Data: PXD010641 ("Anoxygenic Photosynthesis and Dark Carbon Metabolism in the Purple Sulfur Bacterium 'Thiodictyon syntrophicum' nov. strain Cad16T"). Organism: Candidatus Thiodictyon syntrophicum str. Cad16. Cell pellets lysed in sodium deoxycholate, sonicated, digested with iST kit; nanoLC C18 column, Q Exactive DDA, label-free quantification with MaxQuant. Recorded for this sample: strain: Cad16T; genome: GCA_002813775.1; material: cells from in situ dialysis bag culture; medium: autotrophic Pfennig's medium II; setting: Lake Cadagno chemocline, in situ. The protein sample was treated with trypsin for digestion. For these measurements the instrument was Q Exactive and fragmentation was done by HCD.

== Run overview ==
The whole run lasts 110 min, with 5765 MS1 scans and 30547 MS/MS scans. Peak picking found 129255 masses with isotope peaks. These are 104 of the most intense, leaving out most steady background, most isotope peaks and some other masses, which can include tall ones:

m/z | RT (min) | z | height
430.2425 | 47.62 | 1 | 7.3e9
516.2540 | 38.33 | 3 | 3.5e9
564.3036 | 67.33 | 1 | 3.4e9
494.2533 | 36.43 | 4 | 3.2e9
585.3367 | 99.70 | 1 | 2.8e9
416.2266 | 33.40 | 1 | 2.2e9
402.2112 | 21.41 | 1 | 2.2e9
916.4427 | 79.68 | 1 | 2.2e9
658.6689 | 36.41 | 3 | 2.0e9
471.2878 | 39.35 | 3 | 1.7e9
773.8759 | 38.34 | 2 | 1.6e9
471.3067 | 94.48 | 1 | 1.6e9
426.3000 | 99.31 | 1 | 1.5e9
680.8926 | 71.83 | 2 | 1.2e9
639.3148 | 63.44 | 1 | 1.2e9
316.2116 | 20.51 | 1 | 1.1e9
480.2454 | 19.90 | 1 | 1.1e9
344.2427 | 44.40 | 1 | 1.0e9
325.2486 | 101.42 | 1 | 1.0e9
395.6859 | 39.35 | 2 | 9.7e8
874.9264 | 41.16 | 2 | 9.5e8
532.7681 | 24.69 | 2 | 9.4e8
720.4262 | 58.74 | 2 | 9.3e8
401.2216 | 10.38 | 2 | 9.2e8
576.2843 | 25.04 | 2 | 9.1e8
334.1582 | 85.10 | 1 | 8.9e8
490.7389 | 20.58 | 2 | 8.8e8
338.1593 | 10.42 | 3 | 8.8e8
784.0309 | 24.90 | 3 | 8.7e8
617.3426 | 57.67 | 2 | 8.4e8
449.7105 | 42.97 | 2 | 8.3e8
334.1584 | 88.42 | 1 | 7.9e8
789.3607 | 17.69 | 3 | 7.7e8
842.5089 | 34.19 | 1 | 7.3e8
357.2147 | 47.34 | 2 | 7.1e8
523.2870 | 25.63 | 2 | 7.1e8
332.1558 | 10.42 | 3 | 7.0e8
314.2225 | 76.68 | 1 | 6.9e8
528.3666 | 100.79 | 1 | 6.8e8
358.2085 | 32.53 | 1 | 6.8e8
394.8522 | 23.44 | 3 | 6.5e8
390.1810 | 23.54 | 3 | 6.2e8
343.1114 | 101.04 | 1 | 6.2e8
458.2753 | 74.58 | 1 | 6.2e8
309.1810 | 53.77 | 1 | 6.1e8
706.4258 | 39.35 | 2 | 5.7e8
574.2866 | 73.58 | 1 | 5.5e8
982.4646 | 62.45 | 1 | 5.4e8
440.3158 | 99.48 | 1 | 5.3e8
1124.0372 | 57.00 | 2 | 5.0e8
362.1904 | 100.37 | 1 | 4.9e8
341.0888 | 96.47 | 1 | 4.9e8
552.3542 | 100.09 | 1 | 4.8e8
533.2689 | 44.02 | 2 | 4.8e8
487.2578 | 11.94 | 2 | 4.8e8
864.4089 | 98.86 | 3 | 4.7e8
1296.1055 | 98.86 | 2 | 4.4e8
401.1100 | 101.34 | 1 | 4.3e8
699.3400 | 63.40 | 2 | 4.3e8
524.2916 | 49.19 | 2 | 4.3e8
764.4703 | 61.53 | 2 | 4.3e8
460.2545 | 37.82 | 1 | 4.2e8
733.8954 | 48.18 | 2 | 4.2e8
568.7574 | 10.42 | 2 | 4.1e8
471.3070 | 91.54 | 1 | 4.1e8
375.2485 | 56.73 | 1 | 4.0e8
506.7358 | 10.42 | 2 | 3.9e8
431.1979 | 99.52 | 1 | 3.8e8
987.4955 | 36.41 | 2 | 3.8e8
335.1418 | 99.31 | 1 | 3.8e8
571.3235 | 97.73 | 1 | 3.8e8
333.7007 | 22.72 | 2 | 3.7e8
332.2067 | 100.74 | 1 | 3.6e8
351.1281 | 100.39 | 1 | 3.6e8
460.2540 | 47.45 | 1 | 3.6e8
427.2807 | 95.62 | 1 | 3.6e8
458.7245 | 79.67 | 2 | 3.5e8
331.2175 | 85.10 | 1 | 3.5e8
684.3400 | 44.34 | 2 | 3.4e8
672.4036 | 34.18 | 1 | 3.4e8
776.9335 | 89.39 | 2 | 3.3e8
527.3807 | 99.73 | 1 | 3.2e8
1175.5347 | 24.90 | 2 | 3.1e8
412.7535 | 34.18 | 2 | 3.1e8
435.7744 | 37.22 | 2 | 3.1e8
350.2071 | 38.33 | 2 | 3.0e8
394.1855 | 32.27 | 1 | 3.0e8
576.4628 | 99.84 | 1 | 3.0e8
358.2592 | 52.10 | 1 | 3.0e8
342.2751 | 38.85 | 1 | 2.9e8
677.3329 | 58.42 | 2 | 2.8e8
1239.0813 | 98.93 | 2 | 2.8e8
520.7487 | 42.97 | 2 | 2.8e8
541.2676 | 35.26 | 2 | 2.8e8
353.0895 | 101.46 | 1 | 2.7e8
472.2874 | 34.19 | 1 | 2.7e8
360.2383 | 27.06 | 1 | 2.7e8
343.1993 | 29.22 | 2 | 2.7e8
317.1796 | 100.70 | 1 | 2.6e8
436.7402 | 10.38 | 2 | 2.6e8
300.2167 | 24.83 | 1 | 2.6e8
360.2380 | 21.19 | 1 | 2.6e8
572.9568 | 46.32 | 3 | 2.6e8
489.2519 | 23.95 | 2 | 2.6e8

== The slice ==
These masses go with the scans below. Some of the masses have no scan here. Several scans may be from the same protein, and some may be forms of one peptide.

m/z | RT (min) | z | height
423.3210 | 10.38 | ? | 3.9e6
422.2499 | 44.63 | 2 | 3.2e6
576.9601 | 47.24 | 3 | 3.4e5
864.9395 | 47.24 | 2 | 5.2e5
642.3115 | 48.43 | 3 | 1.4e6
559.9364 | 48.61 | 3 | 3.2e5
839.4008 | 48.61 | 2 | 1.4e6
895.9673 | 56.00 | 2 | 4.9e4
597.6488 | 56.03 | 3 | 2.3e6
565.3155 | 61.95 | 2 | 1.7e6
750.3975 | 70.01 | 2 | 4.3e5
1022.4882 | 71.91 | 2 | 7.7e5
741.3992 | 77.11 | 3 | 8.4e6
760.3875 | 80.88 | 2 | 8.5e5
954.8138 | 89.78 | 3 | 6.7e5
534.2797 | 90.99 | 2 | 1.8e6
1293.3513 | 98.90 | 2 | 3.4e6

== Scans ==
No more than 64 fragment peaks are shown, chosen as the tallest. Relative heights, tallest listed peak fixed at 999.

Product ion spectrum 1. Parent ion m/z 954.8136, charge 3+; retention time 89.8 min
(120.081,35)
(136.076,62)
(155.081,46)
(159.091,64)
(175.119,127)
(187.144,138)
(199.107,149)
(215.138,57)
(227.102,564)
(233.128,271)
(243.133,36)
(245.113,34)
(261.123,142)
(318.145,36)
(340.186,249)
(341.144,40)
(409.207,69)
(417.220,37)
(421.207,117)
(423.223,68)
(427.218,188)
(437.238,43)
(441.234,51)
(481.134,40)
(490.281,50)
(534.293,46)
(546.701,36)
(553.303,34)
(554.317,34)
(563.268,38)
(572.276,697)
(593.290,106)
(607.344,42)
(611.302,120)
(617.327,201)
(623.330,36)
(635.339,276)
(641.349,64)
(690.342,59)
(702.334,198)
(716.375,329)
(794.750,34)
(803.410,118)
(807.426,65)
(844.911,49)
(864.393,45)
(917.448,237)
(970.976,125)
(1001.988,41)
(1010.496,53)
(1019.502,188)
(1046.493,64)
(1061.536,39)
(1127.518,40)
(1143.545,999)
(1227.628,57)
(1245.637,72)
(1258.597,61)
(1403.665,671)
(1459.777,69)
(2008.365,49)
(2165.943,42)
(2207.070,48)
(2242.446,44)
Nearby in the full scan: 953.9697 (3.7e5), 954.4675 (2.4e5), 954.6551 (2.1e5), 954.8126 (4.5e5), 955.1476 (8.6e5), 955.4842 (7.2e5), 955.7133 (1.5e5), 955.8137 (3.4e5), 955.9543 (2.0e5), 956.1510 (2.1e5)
Assigned peaks: 175.119 (y_1); 490.281 (y_4); 716.375 (y_6); 803.410 (y_7); 917.448 (y_8); 1046.493 (y_9); 1143.545 (y_10); 572.276 (y_10^2+); 1403.665 (y_12); 702.334 (y_12^2+); 970.976 (y_17^2+); 1019.502 (y_18^2+); 215.138 (b_2); 441.234 (b_4); 554.317 (b_5); 641.349 (b_6); 1245.637 (b_12); 1459.777 (b_14); 563.268 (y_10-H2O^2+); 1010.496 (y_18-H2O^2+); 423.223 (b_4-H2O); 807.426 (b_8-H2O); 1227.628 (b_12-H2O); 187.144 (a_2); 199.107 (int TP); 227.102 (int PE); 233.128 (int PY-CO); 243.133 (int EL); 261.123 (int PY); 340.186 (int LPE); 341.144 (int PEN); 421.207 (int PPPE); 427.218 (int PELS); 437.238 (int PPEL); 534.293 (int PPPEL); 611.302 (int PELSPS); 635.339 (int PPPELT); 136.076 (immonium Y)
First choice: TLPELSPSPPPELTPYPENSPEAMLR
Confidence: high, 99%
Protein: Co-chaperone DjlA N-terminal domain-containing protein (THSYN_07315, A0A2K8U5D0, Candidatus Thiodictyon)

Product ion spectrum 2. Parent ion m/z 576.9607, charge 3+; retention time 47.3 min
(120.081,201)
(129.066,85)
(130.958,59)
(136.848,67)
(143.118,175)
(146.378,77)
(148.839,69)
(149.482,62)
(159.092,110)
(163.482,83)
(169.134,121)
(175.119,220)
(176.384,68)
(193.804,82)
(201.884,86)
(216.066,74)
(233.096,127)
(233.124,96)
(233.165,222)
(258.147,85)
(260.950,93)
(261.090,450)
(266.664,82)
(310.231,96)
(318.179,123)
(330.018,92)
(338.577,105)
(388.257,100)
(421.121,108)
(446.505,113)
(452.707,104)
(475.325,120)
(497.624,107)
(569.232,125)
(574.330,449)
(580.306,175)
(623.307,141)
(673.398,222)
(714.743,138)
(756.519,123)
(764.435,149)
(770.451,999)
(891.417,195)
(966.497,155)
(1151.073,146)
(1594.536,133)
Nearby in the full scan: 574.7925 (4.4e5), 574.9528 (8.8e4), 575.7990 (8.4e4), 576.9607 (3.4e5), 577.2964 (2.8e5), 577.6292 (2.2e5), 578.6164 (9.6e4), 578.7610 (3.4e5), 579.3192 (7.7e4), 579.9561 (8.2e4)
Assigned peaks: 175.119 (y_1); 574.330 (y_6); 673.398 (y_7); 770.451 (y_8); 261.090 (b_2); 233.096 (a_2); 258.147 (int VGT)
First choice: MELQSGQNAPVGTGALR
Confidence: fairly high, 90%
Protein: TerD domain-containing protein (THSYN_05190, A0A2K8U488, Candidatus Thiodictyon)

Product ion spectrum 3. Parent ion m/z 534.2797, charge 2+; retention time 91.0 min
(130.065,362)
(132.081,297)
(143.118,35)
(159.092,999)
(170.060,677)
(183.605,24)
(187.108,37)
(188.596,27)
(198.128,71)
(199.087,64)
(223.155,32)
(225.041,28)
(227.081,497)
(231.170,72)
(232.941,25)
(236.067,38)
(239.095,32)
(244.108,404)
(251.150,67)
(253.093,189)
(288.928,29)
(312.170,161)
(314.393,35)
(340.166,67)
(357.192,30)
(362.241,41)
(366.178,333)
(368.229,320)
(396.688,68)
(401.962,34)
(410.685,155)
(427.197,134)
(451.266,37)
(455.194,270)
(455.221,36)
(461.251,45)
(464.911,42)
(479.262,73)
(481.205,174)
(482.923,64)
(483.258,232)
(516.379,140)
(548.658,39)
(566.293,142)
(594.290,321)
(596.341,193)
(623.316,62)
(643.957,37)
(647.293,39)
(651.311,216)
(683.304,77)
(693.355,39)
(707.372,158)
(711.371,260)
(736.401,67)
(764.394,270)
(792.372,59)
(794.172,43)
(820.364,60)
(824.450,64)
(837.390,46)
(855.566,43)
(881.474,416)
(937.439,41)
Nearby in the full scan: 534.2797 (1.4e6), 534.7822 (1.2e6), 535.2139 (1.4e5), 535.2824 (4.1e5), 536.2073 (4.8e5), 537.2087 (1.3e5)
Assigned peaks: 231.170 (y_2); 368.229 (y_3); 483.258 (y_4); 596.341 (y_5); 711.371 (y_6); 824.450 (y_7); 881.474 (y_8); 244.108 (b_2); 357.192 (b_3); 837.390 (b_7); 693.355 (y_6-H2O); 366.178 (int IDH); 479.262 (int IDHL); 481.205 (int DIDH); 159.092 (immonium W)
First choice: WGLDIDHLV
Confidence: high, 99%
Protein: Co-chaperone DjlA N-terminal domain-containing protein (THSYN_07315, A0A2K8U5D0, Candidatus Thiodictyon)

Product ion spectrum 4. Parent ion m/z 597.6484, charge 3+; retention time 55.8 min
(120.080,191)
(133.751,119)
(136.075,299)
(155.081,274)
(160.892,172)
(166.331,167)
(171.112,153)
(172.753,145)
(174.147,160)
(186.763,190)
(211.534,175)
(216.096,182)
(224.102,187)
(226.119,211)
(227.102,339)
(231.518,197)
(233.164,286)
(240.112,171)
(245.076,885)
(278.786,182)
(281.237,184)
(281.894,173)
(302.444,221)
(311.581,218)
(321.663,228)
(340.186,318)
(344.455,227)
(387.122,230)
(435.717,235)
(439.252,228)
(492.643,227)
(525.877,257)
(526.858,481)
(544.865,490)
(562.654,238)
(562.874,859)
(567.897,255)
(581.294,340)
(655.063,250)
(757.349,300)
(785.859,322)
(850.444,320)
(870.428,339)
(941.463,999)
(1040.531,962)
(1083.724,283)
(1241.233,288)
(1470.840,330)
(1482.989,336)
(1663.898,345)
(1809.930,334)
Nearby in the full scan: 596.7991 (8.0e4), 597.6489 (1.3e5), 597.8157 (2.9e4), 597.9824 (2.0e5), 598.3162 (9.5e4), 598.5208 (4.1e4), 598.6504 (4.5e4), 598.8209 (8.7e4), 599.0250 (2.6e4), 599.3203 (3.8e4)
Assigned peaks: 321.663 (y_6^2+); 757.349 (y_7); 870.428 (y_8); 435.717 (y_8^2+); 941.463 (y_9); 1040.531 (y_10); 226.119 (b_3); 340.186 (int PEL); 439.252 (int PELV); 581.294 (int PGSPEL)
First choice: APGSPELVVALDEHATGK
Confidence: fairly high, 90%
Protein: TerD domain-containing protein (THSYN_05190, A0A2K8U488, Candidatus Thiodictyon)

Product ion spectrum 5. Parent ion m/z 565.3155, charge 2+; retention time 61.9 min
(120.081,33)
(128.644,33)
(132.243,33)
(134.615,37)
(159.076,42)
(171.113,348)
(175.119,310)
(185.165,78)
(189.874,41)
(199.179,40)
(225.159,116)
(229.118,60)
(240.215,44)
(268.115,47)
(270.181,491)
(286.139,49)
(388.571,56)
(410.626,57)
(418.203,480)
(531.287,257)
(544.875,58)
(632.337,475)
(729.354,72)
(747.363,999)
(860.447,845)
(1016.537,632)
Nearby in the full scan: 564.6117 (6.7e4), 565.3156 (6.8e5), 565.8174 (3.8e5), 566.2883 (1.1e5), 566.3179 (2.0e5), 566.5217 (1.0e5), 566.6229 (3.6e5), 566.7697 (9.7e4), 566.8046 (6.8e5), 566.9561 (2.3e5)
Assigned peaks: 175.119 (y_1); 418.203 (y_4); 531.287 (y_5); 632.337 (y_6); 747.363 (y_7); 860.447 (y_8); 1016.537 (y_10); 171.113 (b_2); 270.181 (b_3); 729.354 (y_7-H2O); 229.118 (int LD)
First choice: IGVLDTIGADR
Confidence: high, 99%
Protein: Co-chaperone DjlA N-terminal domain-containing protein (THSYN_07315, A0A2K8U5D0, Candidatus Thiodictyon)

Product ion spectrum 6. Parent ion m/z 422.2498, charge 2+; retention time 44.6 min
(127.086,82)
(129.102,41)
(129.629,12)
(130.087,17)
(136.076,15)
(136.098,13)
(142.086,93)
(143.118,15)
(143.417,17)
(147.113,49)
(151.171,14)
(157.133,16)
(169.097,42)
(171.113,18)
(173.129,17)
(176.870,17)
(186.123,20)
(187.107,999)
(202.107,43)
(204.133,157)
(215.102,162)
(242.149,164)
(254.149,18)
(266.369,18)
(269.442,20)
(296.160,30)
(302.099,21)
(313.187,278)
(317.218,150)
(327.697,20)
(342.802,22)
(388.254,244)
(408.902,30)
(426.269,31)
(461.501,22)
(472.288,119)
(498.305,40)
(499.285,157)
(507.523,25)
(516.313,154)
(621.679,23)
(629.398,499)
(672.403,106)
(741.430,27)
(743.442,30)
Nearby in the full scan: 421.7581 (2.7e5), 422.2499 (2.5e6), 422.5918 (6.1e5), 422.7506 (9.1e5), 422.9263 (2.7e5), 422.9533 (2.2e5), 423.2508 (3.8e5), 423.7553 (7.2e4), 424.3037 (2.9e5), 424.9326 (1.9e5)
Assigned peaks: 147.113 (y_1); 204.133 (y_2); 317.218 (y_3); 388.254 (y_4); 516.313 (y_5); 629.398 (y_6); 215.102 (b_2); 129.102 (y_1-H2O); 130.087 (y_1-NH3); 186.123 (y_2-H2O); 499.285 (y_5-NH3); 187.107 (a_2); 143.118 (int LG-CO); 171.113 (int LG); 242.149 (int IQ); 313.187 (int IQA); 426.269 (int IQAL)
First choice: DVIQALGK
Confidence: high, 99%
Protein: TerD domain-containing protein (THSYN_05190, A0A2K8U488, Candidatus Thiodictyon)

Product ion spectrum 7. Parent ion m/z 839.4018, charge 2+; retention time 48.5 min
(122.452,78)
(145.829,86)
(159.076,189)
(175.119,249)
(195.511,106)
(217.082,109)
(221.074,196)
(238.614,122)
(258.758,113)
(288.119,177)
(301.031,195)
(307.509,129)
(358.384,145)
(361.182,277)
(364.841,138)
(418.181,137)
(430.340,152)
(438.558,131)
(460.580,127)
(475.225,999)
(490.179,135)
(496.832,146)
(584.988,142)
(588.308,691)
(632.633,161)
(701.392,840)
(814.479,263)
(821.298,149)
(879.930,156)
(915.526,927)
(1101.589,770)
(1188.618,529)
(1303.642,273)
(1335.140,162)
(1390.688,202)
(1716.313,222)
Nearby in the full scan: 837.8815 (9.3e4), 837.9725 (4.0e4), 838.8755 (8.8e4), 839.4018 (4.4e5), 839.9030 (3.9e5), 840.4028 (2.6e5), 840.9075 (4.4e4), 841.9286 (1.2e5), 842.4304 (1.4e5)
Assigned peaks: 175.119 (y_1); 361.182 (y_3); 475.225 (y_4); 588.308 (y_5); 701.392 (y_6); 814.479 (y_7); 915.526 (y_8); 1101.589 (y_10); 1188.618 (y_11); 1303.642 (y_12); 1390.688 (y_13); 159.076 (b_2); 288.119 (b_3); 490.179 (b_5); 217.082 (int ES)
First choice: TGESDSGETLLINGER
Confidence: high, 99%
Protein: TerD domain-containing protein (THSYN_05190, A0A2K8U488, Candidatus Thiodictyon)

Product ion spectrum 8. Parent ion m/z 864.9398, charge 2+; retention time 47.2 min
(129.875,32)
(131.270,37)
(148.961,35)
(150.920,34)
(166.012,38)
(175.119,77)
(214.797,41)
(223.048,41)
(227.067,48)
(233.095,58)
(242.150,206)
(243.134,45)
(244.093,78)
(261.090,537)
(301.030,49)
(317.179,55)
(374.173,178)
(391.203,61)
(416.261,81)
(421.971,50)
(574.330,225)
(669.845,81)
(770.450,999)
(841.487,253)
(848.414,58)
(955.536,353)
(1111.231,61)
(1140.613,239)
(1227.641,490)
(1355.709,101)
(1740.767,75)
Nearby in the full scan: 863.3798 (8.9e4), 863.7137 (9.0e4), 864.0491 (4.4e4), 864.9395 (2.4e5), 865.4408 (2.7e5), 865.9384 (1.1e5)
The same neutral mass as scan 2, in a different charge state and at about the same time. Shared peaks include that scan's b_2, y_1, y_6 and y_8.
Assigned peaks: 175.119 (y_1); 416.261 (y_4); 574.330 (y_6); 770.450 (y_8); 841.487 (y_9); 955.536 (y_10); 1140.613 (y_12); 1227.641 (y_13); 1355.709 (y_14); 261.090 (b_2); 374.173 (b_3); 669.845 (y_14-NH3^2+); 233.095 (a_2); 242.150 (int LQ); 243.134 (int EL)
First choice: MELQSGQNAPVGTGALR
Confidence: high, 99%
Protein: TerD domain-containing protein (THSYN_05190, A0A2K8U488, Candidatus Thiodictyon)

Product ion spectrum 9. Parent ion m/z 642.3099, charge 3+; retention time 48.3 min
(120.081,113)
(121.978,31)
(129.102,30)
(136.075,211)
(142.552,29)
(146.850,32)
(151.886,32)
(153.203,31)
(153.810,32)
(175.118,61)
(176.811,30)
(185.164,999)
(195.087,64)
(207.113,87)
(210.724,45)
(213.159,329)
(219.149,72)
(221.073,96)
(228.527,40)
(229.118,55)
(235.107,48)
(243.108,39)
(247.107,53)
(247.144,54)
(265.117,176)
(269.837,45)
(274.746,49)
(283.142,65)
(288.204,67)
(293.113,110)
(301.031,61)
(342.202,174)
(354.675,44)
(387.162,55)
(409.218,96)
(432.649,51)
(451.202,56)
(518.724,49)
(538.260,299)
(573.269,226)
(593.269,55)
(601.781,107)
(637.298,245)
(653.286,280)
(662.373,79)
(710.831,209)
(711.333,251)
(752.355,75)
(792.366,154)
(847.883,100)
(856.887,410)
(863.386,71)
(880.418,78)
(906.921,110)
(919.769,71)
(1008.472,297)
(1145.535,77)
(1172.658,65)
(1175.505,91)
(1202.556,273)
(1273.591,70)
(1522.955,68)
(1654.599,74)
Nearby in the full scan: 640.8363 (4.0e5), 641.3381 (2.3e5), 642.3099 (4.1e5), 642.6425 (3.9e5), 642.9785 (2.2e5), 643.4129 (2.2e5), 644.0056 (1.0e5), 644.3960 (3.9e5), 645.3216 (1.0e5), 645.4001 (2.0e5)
Assigned peaks: 175.118 (y_1); 409.218 (y_3); 538.260 (y_4); 653.286 (y_5); 752.355 (y_6); 880.418 (y_7); 1008.472 (y_8); 1145.535 (y_9); 573.269 (y_9^2+); 1202.556 (y_10); 601.781 (y_10^2+); 1273.591 (y_11); 637.298 (y_11^2+); 710.831 (y_12^2+); 792.366 (y_13^2+); 856.887 (y_14^2+); 213.159 (b_2); 342.202 (b_3); 863.386 (y_7-NH3); 593.269 (y_10-NH3^2+); 847.883 (y_14-H2O^2+); 185.164 (a_2); 195.087 (int GH); 207.113 (int AY-CO); 229.118 (int VE); 235.107 (int AY); 265.117 (int EY-CO); 293.113 (int EY); 451.202 (int GHQQ); 120.081 (immonium F); 136.075 (immonium Y); 711.333 (y_12^2+ M+1)
First choice: LVEYFAGHQQVDEAYR
Confidence: high, 99%
Protein: TerD domain-containing protein (THSYN_05190, A0A2K8U488, Candidatus Thiodictyon)

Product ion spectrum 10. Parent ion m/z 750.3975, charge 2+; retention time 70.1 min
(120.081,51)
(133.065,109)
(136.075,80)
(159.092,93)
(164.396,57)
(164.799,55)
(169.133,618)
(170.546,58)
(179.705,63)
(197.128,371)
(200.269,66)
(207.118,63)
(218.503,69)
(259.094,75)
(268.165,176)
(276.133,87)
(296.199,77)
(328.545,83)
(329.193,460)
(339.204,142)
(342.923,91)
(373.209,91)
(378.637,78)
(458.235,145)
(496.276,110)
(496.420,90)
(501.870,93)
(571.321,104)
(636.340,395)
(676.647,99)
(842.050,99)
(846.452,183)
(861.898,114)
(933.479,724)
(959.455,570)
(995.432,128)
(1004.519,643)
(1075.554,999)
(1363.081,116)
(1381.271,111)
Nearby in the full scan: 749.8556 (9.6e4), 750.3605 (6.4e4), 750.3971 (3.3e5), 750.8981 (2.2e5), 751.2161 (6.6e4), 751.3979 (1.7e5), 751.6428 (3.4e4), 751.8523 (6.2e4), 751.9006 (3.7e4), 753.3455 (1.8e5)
Assigned peaks: 329.193 (y_3); 458.235 (y_4); 571.321 (y_5); 846.452 (y_7); 933.479 (y_8); 1004.519 (y_9); 1075.554 (y_10); 636.340 (y_12^2+); 496.276 (b_5); 169.133 (int PV-CO); 197.128 (int PV); 268.165 (int PVA); 276.133 (int FQ); 339.204 (int PVAA); 120.081 (immonium F)
First choice: LDPVAASFQIEPGR
Confidence: high, 99%
Protein: TerD domain-containing protein (THSYN_05190, A0A2K8U488, Candidatus Thiodictyon)

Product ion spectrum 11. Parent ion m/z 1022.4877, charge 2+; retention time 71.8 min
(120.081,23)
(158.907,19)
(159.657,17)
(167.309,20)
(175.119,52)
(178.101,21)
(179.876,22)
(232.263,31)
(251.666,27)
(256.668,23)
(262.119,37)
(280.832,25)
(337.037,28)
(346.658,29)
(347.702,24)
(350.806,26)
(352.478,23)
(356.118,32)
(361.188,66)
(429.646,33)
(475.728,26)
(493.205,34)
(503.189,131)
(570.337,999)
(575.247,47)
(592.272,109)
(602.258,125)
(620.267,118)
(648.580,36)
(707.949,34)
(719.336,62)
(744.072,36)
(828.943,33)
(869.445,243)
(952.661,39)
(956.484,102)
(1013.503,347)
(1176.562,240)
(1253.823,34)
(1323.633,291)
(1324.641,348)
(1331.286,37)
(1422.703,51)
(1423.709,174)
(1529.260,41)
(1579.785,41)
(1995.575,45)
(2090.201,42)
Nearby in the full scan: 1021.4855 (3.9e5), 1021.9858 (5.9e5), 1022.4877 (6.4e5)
Assigned peaks: 175.119 (y_1); 570.337 (y_6); 869.445 (y_9); 956.484 (y_10); 1013.503 (y_11); 1176.562 (y_12); 1323.633 (y_13); 1422.703 (y_14); 620.267 (b_7); 719.336 (b_8); 602.258 (b_7-H2O); 592.272 (a_7); 262.119 (int GGF); 361.188 (int GGFV); 120.081 (immonium F); 1324.641 (y_13 M+1); 1423.709 (y_14 M+1)
First choice: VSGDGGFVFYGSPSDPAGAVR at M+2
Confidence: fairly high, 90%
Protein: TerD domain-containing protein (THSYN_05190, A0A2K8U488, Candidatus Thiodictyon)

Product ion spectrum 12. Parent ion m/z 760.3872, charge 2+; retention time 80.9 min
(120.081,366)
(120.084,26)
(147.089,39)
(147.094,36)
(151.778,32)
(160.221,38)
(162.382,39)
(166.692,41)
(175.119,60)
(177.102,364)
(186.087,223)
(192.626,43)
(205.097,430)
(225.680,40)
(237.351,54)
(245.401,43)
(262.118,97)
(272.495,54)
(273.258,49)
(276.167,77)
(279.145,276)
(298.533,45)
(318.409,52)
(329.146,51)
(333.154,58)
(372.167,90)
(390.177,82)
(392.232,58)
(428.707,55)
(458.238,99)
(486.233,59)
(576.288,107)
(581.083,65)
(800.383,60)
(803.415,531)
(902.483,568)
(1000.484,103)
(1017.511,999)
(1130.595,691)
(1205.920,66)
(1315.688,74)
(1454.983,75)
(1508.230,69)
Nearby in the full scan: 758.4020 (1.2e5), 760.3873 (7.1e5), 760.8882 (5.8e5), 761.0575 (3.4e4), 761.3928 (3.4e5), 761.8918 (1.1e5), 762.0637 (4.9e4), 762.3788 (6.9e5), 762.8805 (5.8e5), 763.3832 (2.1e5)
Assigned peaks: 175.119 (y_1); 276.167 (y_2); 576.288 (y_4); 803.415 (y_6); 902.483 (y_7); 1017.511 (y_8); 1130.595 (y_9); 205.097 (b_2); 262.118 (b_3); 390.177 (b_4); 1000.484 (y_8-NH3); 372.167 (b_4-H2O); 486.233 (b_5-NH3); 177.102 (a_2); 186.087 (int GQ); 329.146 (int DVN); 333.154 (int FGQ); 120.081 (immonium F)
First choice: GFGQIDVNLNWTR
Confidence: high, 99%
Protein: TerD domain-containing protein (THSYN_05190, A0A2K8U488, Candidatus Thiodictyon)

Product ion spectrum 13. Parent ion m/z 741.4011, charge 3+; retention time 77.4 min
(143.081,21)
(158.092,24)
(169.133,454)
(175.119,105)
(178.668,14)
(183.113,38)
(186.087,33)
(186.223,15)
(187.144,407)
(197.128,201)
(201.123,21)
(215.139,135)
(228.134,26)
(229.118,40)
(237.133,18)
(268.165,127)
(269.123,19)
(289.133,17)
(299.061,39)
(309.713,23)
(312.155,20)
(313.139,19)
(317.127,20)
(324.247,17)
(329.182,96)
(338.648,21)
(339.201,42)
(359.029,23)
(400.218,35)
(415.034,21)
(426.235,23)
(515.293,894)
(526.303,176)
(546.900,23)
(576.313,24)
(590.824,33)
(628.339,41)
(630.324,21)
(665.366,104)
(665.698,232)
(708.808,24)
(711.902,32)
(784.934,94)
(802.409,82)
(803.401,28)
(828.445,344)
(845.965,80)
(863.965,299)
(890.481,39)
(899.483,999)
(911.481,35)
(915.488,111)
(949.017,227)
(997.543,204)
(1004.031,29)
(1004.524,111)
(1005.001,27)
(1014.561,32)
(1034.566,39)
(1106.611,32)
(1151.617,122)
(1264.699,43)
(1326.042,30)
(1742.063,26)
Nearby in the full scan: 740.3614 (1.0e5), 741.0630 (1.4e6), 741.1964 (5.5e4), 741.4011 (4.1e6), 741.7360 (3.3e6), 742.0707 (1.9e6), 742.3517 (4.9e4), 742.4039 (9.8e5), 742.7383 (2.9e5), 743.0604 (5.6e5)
Assigned peaks: 175.119 (y_1); 628.339 (y_6); 526.303 (y_10^2+); 590.824 (y_11^2+); 784.934 (y_14^2+); 828.445 (y_15^2+); 863.965 (y_16^2+); 899.483 (y_17^2+); 949.017 (y_18^2+); 997.543 (y_19^2+); 665.366 (y_19^3+); 229.118 (b_2); 158.092 (y_1-NH3); 400.218 (y_3-NH3); 1034.566 (y_10-NH3); 890.481 (y_17-H2O^2+); 201.123 (a_2); 143.081 (int AA); 169.133 (int PV-CO); 197.128 (int PV); 228.134 (int GGI); 268.165 (int PVA); 312.155 (int DPV); 339.201 (int PVAA); 426.235 (int PVAAS); 665.698 (y_19^3+ M+1)
First choice: LDPVAASFQIEPGRLPGGIER
Confidence: high, 99%
Protein: TerD domain-containing protein (THSYN_05190, A0A2K8U488, Candidatus Thiodictyon)
Apparently also in the isolation window: TLNAMAAGQVLHVIATDPGSVR (3+), giving 215.139 (b_2); 329.182 (b_3); 515.293 (y_5); 630.324 (y_6); 802.409 (y_8); 915.488 (y_9); 1014.561 (y_10); 1151.617 (y_11); 1264.699 (y_12)

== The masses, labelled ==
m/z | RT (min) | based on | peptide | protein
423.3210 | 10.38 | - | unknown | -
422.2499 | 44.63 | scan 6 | DVIQALGK | TerD domain-containing protein (A0A2K8U488)
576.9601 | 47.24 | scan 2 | MELQSGQNAPVGTGALR | TerD domain-containing protein (A0A2K8U488)
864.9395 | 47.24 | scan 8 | MELQSGQNAPVGTGALR | TerD domain-containing protein (A0A2K8U488)
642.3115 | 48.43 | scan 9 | LVEYFAGHQQVDEAYR | TerD domain-containing protein (A0A2K8U488)
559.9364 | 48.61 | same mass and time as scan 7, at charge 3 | TGESDSGETLLINGER | TerD domain-containing protein (A0A2K8U488)
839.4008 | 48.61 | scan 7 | TGESDSGETLLINGER | TerD domain-containing protein (A0A2K8U488)
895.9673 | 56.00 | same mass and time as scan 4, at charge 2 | APGSPELVVALDEHATGK | TerD domain-containing protein (A0A2K8U488)
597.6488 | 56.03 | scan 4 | APGSPELVVALDEHATGK | TerD domain-containing protein (A0A2K8U488)
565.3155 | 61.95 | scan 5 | IGVLDTIGADR | Co-chaperone DjlA N-terminal domain-containing protein (A0A2K8U5D0)
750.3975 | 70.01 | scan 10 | LDPVAASFQIEPGR | TerD domain-containing protein (A0A2K8U488)
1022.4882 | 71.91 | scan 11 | VSGDGGFVFYGSPSDPAGAVR at M+2 | TerD domain-containing protein (A0A2K8U488)
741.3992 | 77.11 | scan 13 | LDPVAASFQIEPGRLPGGIER | TerD domain-containing protein (A0A2K8U488)
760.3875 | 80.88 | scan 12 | GFGQIDVNLNWTR | TerD domain-containing protein (A0A2K8U488)
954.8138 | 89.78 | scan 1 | TLPELSPSPPPELTPYPENSPEAMLR | Co-chaperone DjlA N-terminal domain-containing protein (A0A2K8U5D0)
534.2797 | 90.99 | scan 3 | WGLDIDHLV | Co-chaperone DjlA N-terminal domain-containing protein (A0A2K8U5D0)
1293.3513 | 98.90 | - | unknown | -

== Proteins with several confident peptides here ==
- Scans 1, 3 and 5: 3 peptides of Co-chaperone DjlA N-terminal domain-containing protein (THSYN_07315, A0A2K8U5D0, Candidatus Thiodictyon). These scans cover residues 2-27, 50-60 and 137-145 of its 145 residues.
- Scans 2, 4, 6, 7, 8, 9, 10, 11, 12 and 13: 9 peptides of TerD domain-containing protein (THSYN_05190, A0A2K8U488, Candidatus Thiodictyon). These scans cover residues 1-17, 44-85, 215-227, 258-265, 284-299, 330-347 and 367-382 of its 392 residues.